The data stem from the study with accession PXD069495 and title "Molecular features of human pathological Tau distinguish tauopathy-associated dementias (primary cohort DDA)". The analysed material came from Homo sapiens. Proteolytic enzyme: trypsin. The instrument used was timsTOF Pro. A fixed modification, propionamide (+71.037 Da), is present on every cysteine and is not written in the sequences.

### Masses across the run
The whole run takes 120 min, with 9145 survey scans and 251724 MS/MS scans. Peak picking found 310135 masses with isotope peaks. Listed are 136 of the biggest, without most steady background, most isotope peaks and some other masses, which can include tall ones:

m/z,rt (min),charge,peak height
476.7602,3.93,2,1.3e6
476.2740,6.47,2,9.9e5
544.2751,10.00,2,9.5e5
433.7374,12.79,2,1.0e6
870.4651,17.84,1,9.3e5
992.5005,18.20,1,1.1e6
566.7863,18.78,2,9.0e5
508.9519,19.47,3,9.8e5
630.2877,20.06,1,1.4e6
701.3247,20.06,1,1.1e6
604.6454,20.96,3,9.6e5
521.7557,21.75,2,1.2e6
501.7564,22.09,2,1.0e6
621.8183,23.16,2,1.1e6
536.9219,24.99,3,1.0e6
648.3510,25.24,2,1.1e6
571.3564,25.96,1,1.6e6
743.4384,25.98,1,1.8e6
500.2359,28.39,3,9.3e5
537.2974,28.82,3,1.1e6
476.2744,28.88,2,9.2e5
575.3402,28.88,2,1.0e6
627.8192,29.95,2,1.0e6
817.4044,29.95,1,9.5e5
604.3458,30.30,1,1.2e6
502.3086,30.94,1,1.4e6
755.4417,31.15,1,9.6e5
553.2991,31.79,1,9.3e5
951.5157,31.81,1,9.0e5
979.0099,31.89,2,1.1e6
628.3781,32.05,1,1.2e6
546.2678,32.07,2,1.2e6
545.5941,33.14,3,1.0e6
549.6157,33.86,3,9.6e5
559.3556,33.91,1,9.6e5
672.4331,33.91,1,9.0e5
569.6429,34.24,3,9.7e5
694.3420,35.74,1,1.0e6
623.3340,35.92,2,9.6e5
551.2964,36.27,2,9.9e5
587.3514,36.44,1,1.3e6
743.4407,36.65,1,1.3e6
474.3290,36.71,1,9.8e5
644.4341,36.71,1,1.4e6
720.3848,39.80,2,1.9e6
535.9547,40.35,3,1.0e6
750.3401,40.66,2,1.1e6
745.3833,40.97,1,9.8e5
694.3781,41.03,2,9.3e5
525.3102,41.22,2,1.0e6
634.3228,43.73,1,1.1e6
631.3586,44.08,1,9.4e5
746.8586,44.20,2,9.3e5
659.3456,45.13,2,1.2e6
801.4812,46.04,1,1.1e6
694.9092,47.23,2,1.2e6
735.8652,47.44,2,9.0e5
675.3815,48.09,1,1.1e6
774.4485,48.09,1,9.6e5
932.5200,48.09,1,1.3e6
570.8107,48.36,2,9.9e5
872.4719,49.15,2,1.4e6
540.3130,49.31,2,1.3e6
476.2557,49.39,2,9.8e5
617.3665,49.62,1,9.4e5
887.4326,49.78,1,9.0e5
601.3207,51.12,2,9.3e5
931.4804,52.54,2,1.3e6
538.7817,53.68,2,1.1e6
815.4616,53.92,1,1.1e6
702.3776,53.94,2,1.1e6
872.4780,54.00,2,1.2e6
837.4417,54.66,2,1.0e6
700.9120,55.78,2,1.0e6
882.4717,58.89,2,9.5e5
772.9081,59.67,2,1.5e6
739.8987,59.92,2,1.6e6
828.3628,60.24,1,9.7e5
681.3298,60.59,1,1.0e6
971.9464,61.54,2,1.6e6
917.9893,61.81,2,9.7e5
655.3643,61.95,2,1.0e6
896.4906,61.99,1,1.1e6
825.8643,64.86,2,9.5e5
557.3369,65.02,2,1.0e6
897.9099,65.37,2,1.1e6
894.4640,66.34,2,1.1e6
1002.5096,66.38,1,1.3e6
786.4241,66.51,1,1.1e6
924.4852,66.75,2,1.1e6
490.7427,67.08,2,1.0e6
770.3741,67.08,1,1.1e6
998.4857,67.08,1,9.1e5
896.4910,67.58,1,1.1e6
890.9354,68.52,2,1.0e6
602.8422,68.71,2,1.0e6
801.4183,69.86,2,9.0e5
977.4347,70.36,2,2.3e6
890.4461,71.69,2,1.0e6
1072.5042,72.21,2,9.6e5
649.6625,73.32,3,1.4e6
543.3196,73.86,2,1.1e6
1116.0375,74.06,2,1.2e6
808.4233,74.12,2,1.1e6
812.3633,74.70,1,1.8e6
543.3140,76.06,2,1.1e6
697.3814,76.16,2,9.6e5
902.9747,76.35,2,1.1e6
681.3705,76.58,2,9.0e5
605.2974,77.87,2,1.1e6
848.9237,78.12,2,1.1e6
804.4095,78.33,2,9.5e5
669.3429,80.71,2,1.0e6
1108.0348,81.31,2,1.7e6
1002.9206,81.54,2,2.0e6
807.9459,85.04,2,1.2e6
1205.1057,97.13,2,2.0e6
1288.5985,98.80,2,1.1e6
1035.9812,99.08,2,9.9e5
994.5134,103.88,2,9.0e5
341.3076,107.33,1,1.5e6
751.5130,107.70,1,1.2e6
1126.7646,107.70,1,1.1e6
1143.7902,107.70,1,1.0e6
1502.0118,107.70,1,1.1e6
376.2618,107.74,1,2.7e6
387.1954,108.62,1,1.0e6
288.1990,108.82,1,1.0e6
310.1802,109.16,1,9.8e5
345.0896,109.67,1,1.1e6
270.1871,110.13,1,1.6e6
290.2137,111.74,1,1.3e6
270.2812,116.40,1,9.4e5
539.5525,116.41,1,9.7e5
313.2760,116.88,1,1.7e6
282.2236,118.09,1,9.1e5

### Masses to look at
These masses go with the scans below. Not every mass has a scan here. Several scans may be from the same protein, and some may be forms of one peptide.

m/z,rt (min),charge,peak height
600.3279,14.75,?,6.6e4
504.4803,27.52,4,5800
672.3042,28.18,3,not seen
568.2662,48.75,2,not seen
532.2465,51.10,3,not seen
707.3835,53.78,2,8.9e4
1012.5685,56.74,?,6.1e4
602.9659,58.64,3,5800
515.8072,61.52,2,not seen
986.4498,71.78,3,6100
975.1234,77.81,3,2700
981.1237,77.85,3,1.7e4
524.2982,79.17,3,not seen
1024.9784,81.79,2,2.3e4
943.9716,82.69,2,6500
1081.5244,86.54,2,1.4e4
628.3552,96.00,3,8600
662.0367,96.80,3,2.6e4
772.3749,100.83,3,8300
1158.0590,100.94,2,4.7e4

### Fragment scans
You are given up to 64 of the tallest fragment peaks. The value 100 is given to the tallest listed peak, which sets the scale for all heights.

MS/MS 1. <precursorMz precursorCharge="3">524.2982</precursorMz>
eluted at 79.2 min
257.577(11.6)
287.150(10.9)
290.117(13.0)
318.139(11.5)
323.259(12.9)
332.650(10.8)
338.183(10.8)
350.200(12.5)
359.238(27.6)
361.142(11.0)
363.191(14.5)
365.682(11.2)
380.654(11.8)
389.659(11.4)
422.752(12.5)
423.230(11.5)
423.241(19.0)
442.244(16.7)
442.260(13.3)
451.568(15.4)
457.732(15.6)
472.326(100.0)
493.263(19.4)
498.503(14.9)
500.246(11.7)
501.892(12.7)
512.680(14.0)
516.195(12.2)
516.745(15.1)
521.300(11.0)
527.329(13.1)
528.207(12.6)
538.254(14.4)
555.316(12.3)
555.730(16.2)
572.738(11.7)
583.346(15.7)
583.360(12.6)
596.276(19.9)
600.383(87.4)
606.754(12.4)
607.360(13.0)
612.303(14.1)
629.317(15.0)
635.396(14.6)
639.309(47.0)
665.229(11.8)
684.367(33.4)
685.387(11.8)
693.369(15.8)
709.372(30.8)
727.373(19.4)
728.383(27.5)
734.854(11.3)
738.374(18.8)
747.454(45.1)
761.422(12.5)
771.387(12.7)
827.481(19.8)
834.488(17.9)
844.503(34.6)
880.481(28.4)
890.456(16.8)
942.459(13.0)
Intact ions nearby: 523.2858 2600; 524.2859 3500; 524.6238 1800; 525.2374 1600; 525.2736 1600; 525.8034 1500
What each peak is: 338.183 int(HTV); 359.238 y3; 422.752 y7 2+; 472.326 y4; 583.360 y5-NH3; 600.383 y5; 709.372 b6-H2O; 727.373 b6; 747.454 y6; 827.481 y7-NH3; 844.503 y7
Call: LEFHTVPFQLLAR (highly likely, 90%)

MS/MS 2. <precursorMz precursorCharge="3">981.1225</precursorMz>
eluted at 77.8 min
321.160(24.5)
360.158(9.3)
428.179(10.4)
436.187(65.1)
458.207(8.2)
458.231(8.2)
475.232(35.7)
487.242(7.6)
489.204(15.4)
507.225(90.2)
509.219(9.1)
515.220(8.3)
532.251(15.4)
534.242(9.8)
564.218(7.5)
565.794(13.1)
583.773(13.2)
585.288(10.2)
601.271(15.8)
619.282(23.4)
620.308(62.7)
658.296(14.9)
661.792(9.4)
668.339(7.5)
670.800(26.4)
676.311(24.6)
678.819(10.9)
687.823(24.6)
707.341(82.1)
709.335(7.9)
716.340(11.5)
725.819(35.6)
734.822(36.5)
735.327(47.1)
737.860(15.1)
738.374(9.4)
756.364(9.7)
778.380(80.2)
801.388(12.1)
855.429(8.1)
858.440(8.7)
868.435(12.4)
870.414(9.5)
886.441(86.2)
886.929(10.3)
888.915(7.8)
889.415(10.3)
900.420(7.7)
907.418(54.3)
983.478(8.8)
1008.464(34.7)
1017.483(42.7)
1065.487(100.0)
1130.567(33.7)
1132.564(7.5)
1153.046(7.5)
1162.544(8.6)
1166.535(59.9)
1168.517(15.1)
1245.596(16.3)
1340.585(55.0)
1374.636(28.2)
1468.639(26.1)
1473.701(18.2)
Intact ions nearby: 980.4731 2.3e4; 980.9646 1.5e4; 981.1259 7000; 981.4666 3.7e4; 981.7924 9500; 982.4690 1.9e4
What each peak is: 321.160 y2; 360.158 int(MLD); 436.187 y3; 458.207 b5-NH3; 475.232 b5; 489.204 int(MLDE); 507.225 y4; 515.220 b6-NH3; 532.251 b6; 583.773 y11 2+; 601.271 b7-H2O; 619.282 b7; 620.308 y5; 658.296 b8-H2O; 661.792 y12-H2O 2+; 670.800 y12 2+; 676.311 b8; 707.341 y6; 725.819 y13-H2O 2+; 734.822 y13 2+; 735.327 y13 2+ 13C; 778.380 y7; 868.435 b10-H2O; 886.441 b10; 889.415 y8-H2O; 907.418 y8; 1008.464 y9; 1017.483 b11; 1065.487 y10; 1130.567 b12; 1166.535 y11; 1245.596 b13; 1340.585 y12; 1374.636 b14; 1468.639 y13; 1473.701 b15
Call: AAFGQGSGPIMLDEVQCTGTEASLADCK (almost certain, 99%)

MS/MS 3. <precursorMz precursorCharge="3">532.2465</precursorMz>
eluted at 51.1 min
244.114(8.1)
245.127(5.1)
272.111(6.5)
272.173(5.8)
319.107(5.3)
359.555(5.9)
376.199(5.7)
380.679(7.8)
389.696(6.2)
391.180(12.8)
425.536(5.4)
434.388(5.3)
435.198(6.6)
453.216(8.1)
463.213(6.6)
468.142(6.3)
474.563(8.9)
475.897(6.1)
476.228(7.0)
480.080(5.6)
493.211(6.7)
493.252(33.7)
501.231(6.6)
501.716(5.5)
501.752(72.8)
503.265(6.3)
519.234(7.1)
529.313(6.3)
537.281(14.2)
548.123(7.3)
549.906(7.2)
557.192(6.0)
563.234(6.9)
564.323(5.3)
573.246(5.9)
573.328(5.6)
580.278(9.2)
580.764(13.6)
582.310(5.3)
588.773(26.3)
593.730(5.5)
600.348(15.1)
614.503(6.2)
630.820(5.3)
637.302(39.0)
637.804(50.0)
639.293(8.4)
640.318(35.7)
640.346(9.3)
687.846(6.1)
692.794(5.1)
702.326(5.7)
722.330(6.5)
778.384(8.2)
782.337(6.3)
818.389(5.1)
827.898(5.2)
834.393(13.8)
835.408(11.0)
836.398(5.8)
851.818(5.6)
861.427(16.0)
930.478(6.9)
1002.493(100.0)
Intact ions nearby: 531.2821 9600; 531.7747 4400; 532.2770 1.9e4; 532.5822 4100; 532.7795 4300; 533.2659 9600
What each peak is: 245.127 int(FP); 380.679 y6-NH3 2+; 453.216 y8 2+; 476.228 y4-NH3; 493.252 y4; 501.752 y9 2+; 588.773 y10 2+; 637.302 y11 2+; 637.804 y11 2+ 13C; 640.318 y5; 702.326 y12-NH3 2+; 834.393 y7; 1002.493 y9
Call: SSFPCPAGHFNGFR (almost certain, 99%)

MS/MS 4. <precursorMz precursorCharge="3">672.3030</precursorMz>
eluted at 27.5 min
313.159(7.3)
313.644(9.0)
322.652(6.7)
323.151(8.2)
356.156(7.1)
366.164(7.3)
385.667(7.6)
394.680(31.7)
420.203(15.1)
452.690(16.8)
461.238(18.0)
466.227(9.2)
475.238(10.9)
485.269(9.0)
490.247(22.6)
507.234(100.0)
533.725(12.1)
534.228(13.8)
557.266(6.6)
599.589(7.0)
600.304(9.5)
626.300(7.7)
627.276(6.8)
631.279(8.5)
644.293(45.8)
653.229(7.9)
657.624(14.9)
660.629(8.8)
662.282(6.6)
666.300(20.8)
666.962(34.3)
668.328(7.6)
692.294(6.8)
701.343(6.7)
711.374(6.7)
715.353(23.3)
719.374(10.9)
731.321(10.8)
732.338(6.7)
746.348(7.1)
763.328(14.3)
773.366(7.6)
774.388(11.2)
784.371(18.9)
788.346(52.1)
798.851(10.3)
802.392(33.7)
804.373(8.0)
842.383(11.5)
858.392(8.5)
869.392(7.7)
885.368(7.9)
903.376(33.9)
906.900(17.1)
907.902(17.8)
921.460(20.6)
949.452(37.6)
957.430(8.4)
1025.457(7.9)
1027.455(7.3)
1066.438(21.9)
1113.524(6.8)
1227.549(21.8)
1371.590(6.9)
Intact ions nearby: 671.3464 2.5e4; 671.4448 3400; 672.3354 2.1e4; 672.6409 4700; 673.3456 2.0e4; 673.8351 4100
What each peak is: 313.644 y5-H2O 2+; 322.652 y5 2+; 366.164 y6 2+; 385.667 y7-H2O 2+; 394.680 y7 2+; 420.203 y3; 466.227 b8-H2O 2+; 475.238 b8 2+; 490.247 b4; 507.234 y4; 533.725 y9 2+; 534.228 y9 2+ 13C; 627.276 y5-NH3; 644.293 y5; 666.300 p-H2O 3+; 715.353 b6; 731.321 y6; 763.328 y13 2+; 774.388 a7; 784.371 b7-H2O; 788.346 y7; 802.392 b7; 885.368 b15 2+; 903.376 y8; 906.900 y15 2+; 921.460 a8; 949.452 b8; 957.430 y16 2+; 1066.438 y9; 1227.549 b10; 1371.590 b12
Call: TTMRPQSFYDGSHSCAR (almost certain, 99%)

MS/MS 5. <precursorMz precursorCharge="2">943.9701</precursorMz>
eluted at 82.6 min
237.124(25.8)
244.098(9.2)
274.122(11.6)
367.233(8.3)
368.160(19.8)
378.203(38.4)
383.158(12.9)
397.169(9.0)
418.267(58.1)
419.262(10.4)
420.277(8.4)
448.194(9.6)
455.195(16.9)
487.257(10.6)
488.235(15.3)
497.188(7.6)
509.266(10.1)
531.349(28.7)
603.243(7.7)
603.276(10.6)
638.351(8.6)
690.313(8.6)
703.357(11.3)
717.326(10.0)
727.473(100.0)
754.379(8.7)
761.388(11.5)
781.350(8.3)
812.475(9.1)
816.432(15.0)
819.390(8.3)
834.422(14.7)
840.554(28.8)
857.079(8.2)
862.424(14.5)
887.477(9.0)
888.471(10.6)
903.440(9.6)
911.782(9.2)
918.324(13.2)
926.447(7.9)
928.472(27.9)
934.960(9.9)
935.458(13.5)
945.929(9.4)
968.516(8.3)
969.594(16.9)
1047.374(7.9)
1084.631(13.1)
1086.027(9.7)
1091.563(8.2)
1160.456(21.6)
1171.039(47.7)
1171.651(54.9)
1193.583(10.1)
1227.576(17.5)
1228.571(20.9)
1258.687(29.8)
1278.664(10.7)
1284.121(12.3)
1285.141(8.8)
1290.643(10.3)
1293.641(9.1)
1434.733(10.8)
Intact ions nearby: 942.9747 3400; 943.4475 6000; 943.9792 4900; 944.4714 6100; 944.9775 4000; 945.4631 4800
What each peak is: 367.233 int(PVLG); 368.160 b3; 418.267 y4; 455.195 b4; 531.349 y5; 727.473 y7; 840.554 y8; 862.424 y16 2+; 918.324 b8; 934.960 p-H2O 2+; 935.458 p-NH3 2+; 969.594 y9; 1047.374 b9; 1084.631 y10; 1160.456 b10; 1171.651 y11; 1258.687 y12
Call: YGFSCSSDELPVLGLTK (almost certain, 99%)

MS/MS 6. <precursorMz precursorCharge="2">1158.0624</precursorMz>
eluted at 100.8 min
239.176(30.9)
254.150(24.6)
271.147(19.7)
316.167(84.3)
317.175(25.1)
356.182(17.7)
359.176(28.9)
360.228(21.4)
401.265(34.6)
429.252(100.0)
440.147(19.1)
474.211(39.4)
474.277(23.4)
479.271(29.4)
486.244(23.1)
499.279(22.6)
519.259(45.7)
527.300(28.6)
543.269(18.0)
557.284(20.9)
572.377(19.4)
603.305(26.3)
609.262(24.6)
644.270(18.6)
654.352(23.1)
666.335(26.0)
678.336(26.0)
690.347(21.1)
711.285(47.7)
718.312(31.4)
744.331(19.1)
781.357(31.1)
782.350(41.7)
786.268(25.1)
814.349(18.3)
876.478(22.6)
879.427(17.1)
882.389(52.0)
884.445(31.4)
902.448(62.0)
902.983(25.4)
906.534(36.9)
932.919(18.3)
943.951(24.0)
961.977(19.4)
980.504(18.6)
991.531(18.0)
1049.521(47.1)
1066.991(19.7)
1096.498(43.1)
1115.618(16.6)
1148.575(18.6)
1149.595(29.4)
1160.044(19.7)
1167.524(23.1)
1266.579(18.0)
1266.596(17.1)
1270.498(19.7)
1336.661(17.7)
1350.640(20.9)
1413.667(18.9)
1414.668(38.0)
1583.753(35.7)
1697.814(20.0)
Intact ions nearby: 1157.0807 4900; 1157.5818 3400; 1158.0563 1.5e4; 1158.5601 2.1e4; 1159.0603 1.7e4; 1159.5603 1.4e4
What each peak is: 316.167 b3; 360.228 int(LFV); 429.252 b4; 519.259 y4; 603.305 b5; 666.335 y5; 781.357 y6; 882.389 y7; 884.445 b8-H2O; 902.448 b8; 943.951 y16 2+; 1049.521 b9; 1096.498 y9; 1148.575 b10; 1167.524 y10; 1266.596 y11; 1413.667 y12; 1583.753 y14
Call: ALMLCEGLFVADVTDFEGWK (almost certain, 99%)

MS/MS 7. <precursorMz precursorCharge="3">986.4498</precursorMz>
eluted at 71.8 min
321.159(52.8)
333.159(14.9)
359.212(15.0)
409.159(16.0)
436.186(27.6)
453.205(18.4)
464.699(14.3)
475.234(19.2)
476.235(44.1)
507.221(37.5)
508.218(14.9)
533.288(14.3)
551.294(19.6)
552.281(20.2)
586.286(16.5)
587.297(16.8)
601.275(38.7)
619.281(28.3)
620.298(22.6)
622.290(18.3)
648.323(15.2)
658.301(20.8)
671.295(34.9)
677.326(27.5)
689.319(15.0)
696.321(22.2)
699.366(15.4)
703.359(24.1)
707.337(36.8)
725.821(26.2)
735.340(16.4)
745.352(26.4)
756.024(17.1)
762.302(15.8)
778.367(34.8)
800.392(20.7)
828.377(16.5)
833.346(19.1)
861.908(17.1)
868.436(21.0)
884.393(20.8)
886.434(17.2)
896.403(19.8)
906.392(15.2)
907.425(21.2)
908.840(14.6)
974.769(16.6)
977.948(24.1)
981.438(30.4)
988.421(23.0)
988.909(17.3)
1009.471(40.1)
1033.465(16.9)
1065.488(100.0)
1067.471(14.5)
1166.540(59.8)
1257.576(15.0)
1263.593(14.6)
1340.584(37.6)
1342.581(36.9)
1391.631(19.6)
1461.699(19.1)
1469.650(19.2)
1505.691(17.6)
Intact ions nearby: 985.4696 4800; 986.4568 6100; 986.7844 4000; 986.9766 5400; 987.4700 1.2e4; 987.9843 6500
Compared with scan 2, this peptide measures about 15.98 Da heavier. Recurring here: that scan's y4, y5, y6, y7, y8, y10, y11 and y12. Shifted by that mass: that scan's b11 to 1033.465.
What each peak is: 321.159 y2; 436.186 y3; 475.234 b5; 507.221 y4; 586.286 int(PIM(+15.99)LD); 601.275 b7-H2O; 619.281 b7; 620.298 y5; 658.301 b8-H2O; 689.319 y6-H2O; 707.337 y6; 725.821 y13-H2O 2+; 778.367 y7; 868.436 b10-H2O; 886.434 b10; 906.392 y16 2+; 907.425 y8; 1033.465 b11; 1065.488 y10; 1166.540 y11; 1340.584 y12
Call: AAFGQGSGPIM(+15.99)LDEVQCTGTEASLADCK (almost certain, 99%)

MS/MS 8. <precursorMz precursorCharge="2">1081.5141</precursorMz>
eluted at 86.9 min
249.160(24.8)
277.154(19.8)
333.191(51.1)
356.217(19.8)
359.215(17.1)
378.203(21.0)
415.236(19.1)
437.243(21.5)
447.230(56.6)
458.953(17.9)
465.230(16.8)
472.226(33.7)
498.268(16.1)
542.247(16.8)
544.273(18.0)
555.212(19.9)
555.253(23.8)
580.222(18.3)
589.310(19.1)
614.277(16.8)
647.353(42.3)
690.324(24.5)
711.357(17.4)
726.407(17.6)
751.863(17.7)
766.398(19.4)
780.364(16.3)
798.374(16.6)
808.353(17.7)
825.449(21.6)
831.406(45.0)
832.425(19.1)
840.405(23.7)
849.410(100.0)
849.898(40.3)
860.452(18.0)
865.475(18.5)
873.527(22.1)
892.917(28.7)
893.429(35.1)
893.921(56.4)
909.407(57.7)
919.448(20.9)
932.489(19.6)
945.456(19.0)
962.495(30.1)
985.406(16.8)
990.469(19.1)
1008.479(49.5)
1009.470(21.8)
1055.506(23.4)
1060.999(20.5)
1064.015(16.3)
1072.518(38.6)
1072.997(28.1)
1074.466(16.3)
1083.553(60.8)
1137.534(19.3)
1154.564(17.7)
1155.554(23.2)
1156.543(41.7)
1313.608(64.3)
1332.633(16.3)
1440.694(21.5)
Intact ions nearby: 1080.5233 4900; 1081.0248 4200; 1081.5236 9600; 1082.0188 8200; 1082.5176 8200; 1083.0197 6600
What each peak is: 249.160 a2; 277.154 b2; 333.191 y3; 378.203 b3; 437.243 a4; 447.230 b4-H2O; 465.230 b4; 544.273 b5-H2O; 690.324 int(PTWSAF); 808.353 y7; 831.406 b7-H2O; 840.405 y15-H2O 2+; 849.410 b7; 892.917 y16 2+; 909.407 y8; 990.469 y9-H2O; 1008.479 y9; 1072.518 p-H2O 2+; 1072.997 p-NH3 2+; 1137.534 y10-H2O; 1154.564 b10; 1155.554 y10; 1313.608 y12
Call: IYTSPTWSAFVTDSSWSAR (almost certain, 99%)

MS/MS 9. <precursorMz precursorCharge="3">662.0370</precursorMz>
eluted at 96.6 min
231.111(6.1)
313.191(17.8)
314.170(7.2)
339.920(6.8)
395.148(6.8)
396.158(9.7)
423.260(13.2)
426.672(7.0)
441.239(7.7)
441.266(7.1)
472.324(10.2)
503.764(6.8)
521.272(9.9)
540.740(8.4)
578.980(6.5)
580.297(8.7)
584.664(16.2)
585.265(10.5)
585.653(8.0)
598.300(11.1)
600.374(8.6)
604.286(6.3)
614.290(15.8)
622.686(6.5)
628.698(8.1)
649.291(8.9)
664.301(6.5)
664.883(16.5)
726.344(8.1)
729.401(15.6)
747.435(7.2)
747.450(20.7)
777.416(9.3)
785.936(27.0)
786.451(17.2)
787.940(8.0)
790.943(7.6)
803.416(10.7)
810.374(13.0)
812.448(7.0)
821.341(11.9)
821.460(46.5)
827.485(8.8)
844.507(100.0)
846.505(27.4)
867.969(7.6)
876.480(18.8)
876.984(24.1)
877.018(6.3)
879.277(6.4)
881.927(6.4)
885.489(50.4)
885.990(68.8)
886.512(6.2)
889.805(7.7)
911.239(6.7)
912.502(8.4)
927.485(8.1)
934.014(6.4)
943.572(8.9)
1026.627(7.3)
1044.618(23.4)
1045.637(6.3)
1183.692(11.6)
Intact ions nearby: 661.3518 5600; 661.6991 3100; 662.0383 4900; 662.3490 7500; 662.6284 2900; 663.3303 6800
Compared with scan 1, this peptide measures about 413.22 Da heavier. Shared peaks include scan 1's y4, y6 and y7.
What each peak is: 314.170 int(ALE); 472.324 y4; 521.272 b9 2+; 664.883 y11 2+; 729.401 y12 2+; 747.450 y6; 785.936 y13 2+; 812.448 y14-H2O 2+; 821.460 y14 2+; 827.485 y7-NH3; 844.507 y7; 876.480 y15-H2O 2+; 876.984 y15-NH3 2+; 885.489 y15 2+; 885.990 y15 2+ 13C; 943.572 y8; 1044.618 y9
Call: TLQALEFHTVPFQLLAR (almost certain, 99%)

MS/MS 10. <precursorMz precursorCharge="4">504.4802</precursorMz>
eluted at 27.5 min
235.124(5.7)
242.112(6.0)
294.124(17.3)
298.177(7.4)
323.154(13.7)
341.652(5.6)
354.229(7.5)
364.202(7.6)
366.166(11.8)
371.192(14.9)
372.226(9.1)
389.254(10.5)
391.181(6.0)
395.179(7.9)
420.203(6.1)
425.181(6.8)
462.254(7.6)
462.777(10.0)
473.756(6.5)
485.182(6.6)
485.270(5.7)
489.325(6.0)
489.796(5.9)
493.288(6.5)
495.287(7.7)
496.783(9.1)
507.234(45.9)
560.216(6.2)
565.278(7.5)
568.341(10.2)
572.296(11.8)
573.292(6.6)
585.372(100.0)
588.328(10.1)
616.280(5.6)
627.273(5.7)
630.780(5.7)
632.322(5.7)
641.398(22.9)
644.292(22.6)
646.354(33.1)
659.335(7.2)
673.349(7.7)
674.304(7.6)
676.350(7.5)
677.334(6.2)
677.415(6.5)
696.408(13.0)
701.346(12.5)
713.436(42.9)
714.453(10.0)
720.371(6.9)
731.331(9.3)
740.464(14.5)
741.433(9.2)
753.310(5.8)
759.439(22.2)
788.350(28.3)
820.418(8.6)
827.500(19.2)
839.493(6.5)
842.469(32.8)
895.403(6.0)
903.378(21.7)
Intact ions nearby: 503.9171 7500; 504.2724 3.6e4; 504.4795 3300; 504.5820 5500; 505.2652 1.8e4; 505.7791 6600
Same neutral mass as scan 4, at another charge and at about the same time. The peaks in common include scan 4's y3, y4, y5, y6, y6 2+, y7 and y8.
What each peak is: 366.166 y6 2+; 420.203 y3; 507.234 y4; 627.273 y5-NH3; 644.292 y5; 731.331 y6; 788.350 y7; 903.378 y8
Call: TTMRPQSFYDGSHSCAR (highly likely, 90%)

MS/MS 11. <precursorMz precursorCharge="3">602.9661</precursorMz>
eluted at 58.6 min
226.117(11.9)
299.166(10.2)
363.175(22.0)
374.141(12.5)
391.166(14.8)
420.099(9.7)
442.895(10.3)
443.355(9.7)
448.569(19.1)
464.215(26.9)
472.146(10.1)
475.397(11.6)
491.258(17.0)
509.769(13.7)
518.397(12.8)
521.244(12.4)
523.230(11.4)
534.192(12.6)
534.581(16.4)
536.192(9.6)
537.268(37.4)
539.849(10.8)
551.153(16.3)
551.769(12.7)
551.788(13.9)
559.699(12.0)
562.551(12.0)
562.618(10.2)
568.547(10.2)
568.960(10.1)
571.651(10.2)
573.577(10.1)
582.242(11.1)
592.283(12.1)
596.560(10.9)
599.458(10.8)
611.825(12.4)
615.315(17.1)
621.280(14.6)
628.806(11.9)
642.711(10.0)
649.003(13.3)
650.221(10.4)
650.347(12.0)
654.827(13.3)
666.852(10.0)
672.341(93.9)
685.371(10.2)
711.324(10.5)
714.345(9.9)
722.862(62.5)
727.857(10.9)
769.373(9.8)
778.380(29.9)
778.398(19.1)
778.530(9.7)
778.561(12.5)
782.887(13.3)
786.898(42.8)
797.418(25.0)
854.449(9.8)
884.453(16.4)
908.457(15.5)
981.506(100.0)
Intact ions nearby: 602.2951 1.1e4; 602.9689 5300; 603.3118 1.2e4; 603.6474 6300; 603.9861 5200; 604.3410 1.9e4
What each peak is: 464.215 b4; 491.258 y8 2+; 537.268 y4; 650.347 y5; 672.341 y11 2+; 714.345 y12-NH3 2+; 722.862 y12 2+; 778.380 y13-NH3 2+; 786.898 y13 2+; 797.418 y6; 884.453 y7; 981.506 y8
Call: SFQTPQHPSFLFQDK (almost certain, 99%)

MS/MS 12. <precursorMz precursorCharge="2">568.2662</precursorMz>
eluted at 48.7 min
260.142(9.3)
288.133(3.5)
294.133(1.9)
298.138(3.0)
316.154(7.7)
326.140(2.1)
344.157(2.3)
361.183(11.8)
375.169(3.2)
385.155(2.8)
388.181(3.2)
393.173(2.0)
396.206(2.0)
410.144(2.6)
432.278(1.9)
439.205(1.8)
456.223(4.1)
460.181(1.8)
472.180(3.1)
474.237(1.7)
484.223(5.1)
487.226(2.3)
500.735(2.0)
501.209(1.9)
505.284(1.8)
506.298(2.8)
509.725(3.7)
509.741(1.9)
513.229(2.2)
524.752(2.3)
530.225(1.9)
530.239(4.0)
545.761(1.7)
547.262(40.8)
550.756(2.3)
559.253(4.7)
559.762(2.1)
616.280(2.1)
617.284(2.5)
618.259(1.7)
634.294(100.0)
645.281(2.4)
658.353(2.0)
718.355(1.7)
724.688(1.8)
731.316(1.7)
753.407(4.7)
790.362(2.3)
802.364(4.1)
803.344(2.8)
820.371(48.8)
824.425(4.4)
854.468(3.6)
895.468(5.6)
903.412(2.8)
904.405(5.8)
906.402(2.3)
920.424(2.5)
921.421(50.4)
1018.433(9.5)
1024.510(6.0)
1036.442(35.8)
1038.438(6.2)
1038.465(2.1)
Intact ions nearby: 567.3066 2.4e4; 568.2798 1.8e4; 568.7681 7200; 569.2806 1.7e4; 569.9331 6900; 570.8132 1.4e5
What each peak is: 288.133 int(TW); 298.138 b3-H2O; 316.154 b3; 344.157 y3-NH3; 361.183 y3; 375.169 int(TWS); 460.181 int(SWGE); 484.223 b4-H2O; 509.725 y8-H2O 2+; 530.239 y4-NH3; 547.262 y4; 559.253 p-H2O 2+; 616.280 y5-H2O; 634.294 y5; 802.364 y6-H2O; 803.344 y6-NH3; 820.371 y6; 903.412 y7-H2O; 921.421 y7; 1018.433 y8-H2O; 1036.442 y8
Call: VDTWSWGER (almost certain, 99%)

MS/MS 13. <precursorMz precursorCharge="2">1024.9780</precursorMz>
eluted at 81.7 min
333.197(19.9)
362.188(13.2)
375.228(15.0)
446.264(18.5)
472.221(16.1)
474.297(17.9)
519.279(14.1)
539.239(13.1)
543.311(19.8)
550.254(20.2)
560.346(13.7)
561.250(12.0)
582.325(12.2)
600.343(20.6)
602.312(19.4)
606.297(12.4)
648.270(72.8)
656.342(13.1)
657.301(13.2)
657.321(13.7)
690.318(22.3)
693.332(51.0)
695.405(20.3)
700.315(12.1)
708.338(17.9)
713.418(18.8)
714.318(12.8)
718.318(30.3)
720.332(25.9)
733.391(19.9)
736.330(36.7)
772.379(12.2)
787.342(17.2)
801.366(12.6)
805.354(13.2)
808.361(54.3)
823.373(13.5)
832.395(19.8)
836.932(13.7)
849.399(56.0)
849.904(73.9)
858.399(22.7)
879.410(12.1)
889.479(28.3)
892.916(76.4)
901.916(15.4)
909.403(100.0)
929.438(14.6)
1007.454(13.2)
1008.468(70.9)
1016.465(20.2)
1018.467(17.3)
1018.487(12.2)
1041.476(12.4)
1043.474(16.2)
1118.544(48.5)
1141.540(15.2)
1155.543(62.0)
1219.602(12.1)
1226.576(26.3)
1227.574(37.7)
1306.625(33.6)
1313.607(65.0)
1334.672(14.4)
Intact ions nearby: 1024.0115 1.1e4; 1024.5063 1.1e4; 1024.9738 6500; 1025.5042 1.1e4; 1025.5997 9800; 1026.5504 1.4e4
Compared with scan 8, the neutral mass is about 113.07 Da lighter. Shared peaks include scan 8's y7, y8, y9, y10, y12 and y16 2+. Moved by the same mass: scan 8's b7 to 736.330 (b6 here), b10 to 1041.476 (b9 here).
What each peak is: 472.221 int(SPTW); 550.254 b5; 606.297 y5; 657.301 y12 2+; 693.332 y6; 708.338 a6; 718.318 b6-H2O; 736.330 b6; 805.354 b7-H2O; 808.361 y7; 823.373 b7; 849.399 y15 2+; 849.904 y15 2+ 13C; 892.916 y16 2+; 909.403 y8; 1008.468 y9; 1016.465 p-NH3 2+; 1041.476 b9; 1155.543 y10; 1226.576 y11; 1227.574 y11 13C; 1313.607 y12
Call: YTSPTWSAFVTDSSWSAR (almost certain, 99%)

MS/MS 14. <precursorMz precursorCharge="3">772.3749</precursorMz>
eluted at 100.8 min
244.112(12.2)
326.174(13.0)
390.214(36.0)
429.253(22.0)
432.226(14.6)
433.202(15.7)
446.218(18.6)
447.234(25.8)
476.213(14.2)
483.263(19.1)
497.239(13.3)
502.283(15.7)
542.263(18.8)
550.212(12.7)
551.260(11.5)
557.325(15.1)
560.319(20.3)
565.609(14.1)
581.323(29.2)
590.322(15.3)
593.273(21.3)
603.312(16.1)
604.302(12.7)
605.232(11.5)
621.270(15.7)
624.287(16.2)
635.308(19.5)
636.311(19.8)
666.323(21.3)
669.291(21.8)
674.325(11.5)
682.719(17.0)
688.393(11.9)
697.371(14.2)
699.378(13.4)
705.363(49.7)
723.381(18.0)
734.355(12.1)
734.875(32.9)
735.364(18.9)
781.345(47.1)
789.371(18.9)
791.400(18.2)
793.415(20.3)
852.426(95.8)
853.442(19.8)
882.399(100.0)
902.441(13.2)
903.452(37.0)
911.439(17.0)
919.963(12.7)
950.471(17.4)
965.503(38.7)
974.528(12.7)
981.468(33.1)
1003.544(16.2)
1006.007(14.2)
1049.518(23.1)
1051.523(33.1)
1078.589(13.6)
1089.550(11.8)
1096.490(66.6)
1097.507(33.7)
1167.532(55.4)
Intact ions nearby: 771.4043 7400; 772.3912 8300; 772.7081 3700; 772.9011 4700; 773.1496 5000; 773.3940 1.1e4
Same neutral mass as scan 6, in a different charge state and at about the same time. The peaks in common include that scan's b4, b8, b9, y5, y6, y7, y9 and y10.
What each peak is: 390.214 y3; 429.253 b4; 666.323 y5; 781.345 y6; 789.371 b7; 882.399 y7; 902.441 b8; 981.468 y8; 1049.518 b9; 1096.490 y9; 1167.532 y10
Call: ALMLCEGLFVADVTDFEGWK (almost certain, 99%)
Another precursor seems to contribute: HIPDEIFLLTAEQIAQEVSEQHLSQGR [z=4] - 447.234 y4; 560.319 y5; 697.371 y6; 852.426 b7; 965.503 b8; 1078.589 b9

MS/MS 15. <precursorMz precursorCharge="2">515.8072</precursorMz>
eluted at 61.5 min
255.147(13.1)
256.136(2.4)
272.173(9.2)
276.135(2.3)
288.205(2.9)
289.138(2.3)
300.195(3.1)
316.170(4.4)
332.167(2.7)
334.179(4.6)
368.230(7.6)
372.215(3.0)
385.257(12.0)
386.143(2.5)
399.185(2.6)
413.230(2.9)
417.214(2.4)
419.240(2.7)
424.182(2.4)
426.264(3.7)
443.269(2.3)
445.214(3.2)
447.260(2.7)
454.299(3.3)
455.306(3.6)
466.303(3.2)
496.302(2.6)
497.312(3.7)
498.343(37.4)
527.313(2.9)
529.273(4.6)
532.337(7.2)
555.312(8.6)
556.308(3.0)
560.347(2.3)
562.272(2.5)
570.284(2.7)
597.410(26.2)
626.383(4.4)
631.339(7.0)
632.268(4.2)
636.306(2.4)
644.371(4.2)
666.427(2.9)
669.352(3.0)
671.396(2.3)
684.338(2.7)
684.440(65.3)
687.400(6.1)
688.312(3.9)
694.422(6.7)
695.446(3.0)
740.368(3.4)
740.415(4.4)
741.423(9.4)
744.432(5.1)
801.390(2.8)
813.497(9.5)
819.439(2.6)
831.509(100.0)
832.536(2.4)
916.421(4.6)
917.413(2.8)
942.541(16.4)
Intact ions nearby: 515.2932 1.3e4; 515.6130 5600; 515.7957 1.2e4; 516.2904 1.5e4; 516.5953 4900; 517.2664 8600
What each peak is: 255.147 y2-NH3; 272.173 y2; 276.135 int(QF); 300.195 int(SVL); 334.179 int(FSV); 368.230 y3-NH3; 385.257 y3; 447.260 int(FSVL); 498.343 y4; 597.410 y5; 666.427 y6-H2O; 684.440 y6; 741.423 b7-H2O; 813.497 y7-H2O; 831.509 y7; 942.541 y8-NH3
Call: AQFSVLLPR (almost certain, 99%)

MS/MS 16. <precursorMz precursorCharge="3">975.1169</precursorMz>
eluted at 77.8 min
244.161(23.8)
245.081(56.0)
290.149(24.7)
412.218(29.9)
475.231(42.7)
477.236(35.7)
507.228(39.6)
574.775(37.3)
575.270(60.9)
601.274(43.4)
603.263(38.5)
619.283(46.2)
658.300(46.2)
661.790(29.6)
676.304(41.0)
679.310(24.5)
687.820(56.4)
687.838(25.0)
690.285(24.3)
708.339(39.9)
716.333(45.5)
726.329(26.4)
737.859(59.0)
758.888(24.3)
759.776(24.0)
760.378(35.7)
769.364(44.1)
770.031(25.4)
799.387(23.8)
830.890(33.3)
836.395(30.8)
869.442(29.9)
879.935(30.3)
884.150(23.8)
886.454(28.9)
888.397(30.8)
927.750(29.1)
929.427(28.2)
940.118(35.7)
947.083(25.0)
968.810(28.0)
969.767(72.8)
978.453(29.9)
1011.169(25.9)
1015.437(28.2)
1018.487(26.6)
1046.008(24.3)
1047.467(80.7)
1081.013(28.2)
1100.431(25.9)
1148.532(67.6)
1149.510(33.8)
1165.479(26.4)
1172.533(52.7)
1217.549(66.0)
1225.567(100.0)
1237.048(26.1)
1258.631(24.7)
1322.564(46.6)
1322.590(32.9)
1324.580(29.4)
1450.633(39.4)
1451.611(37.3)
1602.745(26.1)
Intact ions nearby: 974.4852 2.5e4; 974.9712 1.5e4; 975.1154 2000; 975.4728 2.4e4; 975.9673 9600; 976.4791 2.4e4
What each peak is: 290.149 b3; 475.231 b5; 507.228 y4; 574.775 y11 2+; 601.274 b7-H2O; 619.283 b7; 658.300 b8-H2O; 661.790 y12 2+; 676.304 b8; 760.378 y7; 886.454 b10; 888.397 y16-H2O 2+; 1047.467 y10; 1148.532 y11; 1322.564 y12; 1450.633 y13
Call: AAFGQGSGPIMLDEVQCTGTEAS(-18.01)LADCK (less likely, 35%)

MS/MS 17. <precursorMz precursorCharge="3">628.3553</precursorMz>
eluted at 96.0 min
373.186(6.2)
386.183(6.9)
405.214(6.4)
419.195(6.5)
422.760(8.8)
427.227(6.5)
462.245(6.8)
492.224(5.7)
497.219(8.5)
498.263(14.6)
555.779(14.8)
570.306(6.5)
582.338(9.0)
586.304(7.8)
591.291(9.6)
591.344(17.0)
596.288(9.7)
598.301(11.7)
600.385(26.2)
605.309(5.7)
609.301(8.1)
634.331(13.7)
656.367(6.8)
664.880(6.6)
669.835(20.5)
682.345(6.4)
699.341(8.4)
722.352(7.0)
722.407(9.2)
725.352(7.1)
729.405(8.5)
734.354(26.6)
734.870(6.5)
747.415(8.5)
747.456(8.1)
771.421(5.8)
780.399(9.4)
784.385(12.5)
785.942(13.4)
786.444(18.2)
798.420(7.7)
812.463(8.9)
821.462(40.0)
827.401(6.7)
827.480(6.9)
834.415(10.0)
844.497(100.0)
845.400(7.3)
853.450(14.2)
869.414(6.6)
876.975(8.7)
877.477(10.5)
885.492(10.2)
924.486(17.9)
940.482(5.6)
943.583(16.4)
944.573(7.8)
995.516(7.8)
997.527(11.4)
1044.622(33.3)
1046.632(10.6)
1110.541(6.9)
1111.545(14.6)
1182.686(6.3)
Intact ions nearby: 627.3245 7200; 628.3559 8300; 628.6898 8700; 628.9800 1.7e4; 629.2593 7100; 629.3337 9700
Compared with scan 9, the neutral mass is about 101.05 Da lighter. Recurring here: scan 9's y7, y8, y9, y11 2+, y12 2+, y13 2+, y14 2+ and y15 2+.
What each peak is: 373.186 int(PFQ); 386.183 int(FHT); 422.760 y7 2+; 582.338 y10-H2O 2+; 591.344 y10 2+; 600.385 y5; 656.367 y11-NH3 2+; 664.880 y11 2+; 729.405 y12 2+; 747.456 y6; 785.942 y13 2+; 786.444 y13 2+ 13C; 812.463 y14-H2O 2+; 821.462 y14 2+; 827.480 y7-NH3; 844.497 y7; 876.975 y15-NH3 2+; 877.477 y15-NH3 2+ 13C; 885.492 y15 2+; 940.482 b8; 943.583 y8; 1044.622 y9
Call: LQALEFHTVPFQLLAR (almost certain, 99%)

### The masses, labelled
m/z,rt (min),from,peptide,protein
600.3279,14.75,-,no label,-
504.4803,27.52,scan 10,TTMRPQSFYDGSHSCAR,MTAP
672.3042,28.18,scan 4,TTMRPQSFYDGSHSCAR,MTAP
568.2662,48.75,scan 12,VDTWSWGER,LGALS3BP
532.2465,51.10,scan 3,SSFPCPAGHFNGFR,LGALS3BP
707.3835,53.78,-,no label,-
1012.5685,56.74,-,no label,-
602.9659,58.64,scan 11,SFQTPQHPSFLFQDK,LGALS3BP
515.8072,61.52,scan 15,AQFSVLLPR,MTAP
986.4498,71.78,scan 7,AAFGQGSGPIM(+15.99)LDEVQCTGTEASLADCK,LGALS3BP
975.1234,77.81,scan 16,AAFGQGSGPIMLDEVQCTGTEAS(-18.01)LADCK (only a guess),"LGALS3BP, if the peptide is right"
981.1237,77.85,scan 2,AAFGQGSGPIMLDEVQCTGTEASLADCK,LGALS3BP
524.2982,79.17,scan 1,LEFHTVPFQLLAR,LGALS3BP
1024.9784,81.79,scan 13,YTSPTWSAFVTDSSWSAR,LGALS3BP
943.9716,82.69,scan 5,YGFSCSSDELPVLGLTK,LGALS3BP
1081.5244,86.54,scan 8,IYTSPTWSAFVTDSSWSAR,LGALS3BP
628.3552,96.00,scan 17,LQALEFHTVPFQLLAR,LGALS3BP
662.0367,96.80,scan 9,TLQALEFHTVPFQLLAR,LGALS3BP
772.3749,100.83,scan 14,ALMLCEGLFVADVTDFEGWK,LGALS3BP
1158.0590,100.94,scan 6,ALMLCEGLFVADVTDFEGWK,LGALS3BP

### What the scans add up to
- Scans 1, 2, 3, 5, 6, 7, 8, 9, 11, 12, 13, 14 and 17: 11 peptides of Galectin-3-binding protein (LGALS3BP, Q08380). These scans cover residues 77-104, 325-333, 377-393, 408-426, 460-474, 492-508, 522-541 and 557-570 of its 585 residues. Scan 16 may belong here too.
- Scans 4, 10 and 15: 2 peptides of S-methyl-5'-thioadenosine phosphorylase (MTAP, Q13126). These scans cover residues 117-133 and 274-282 of its 283 residues.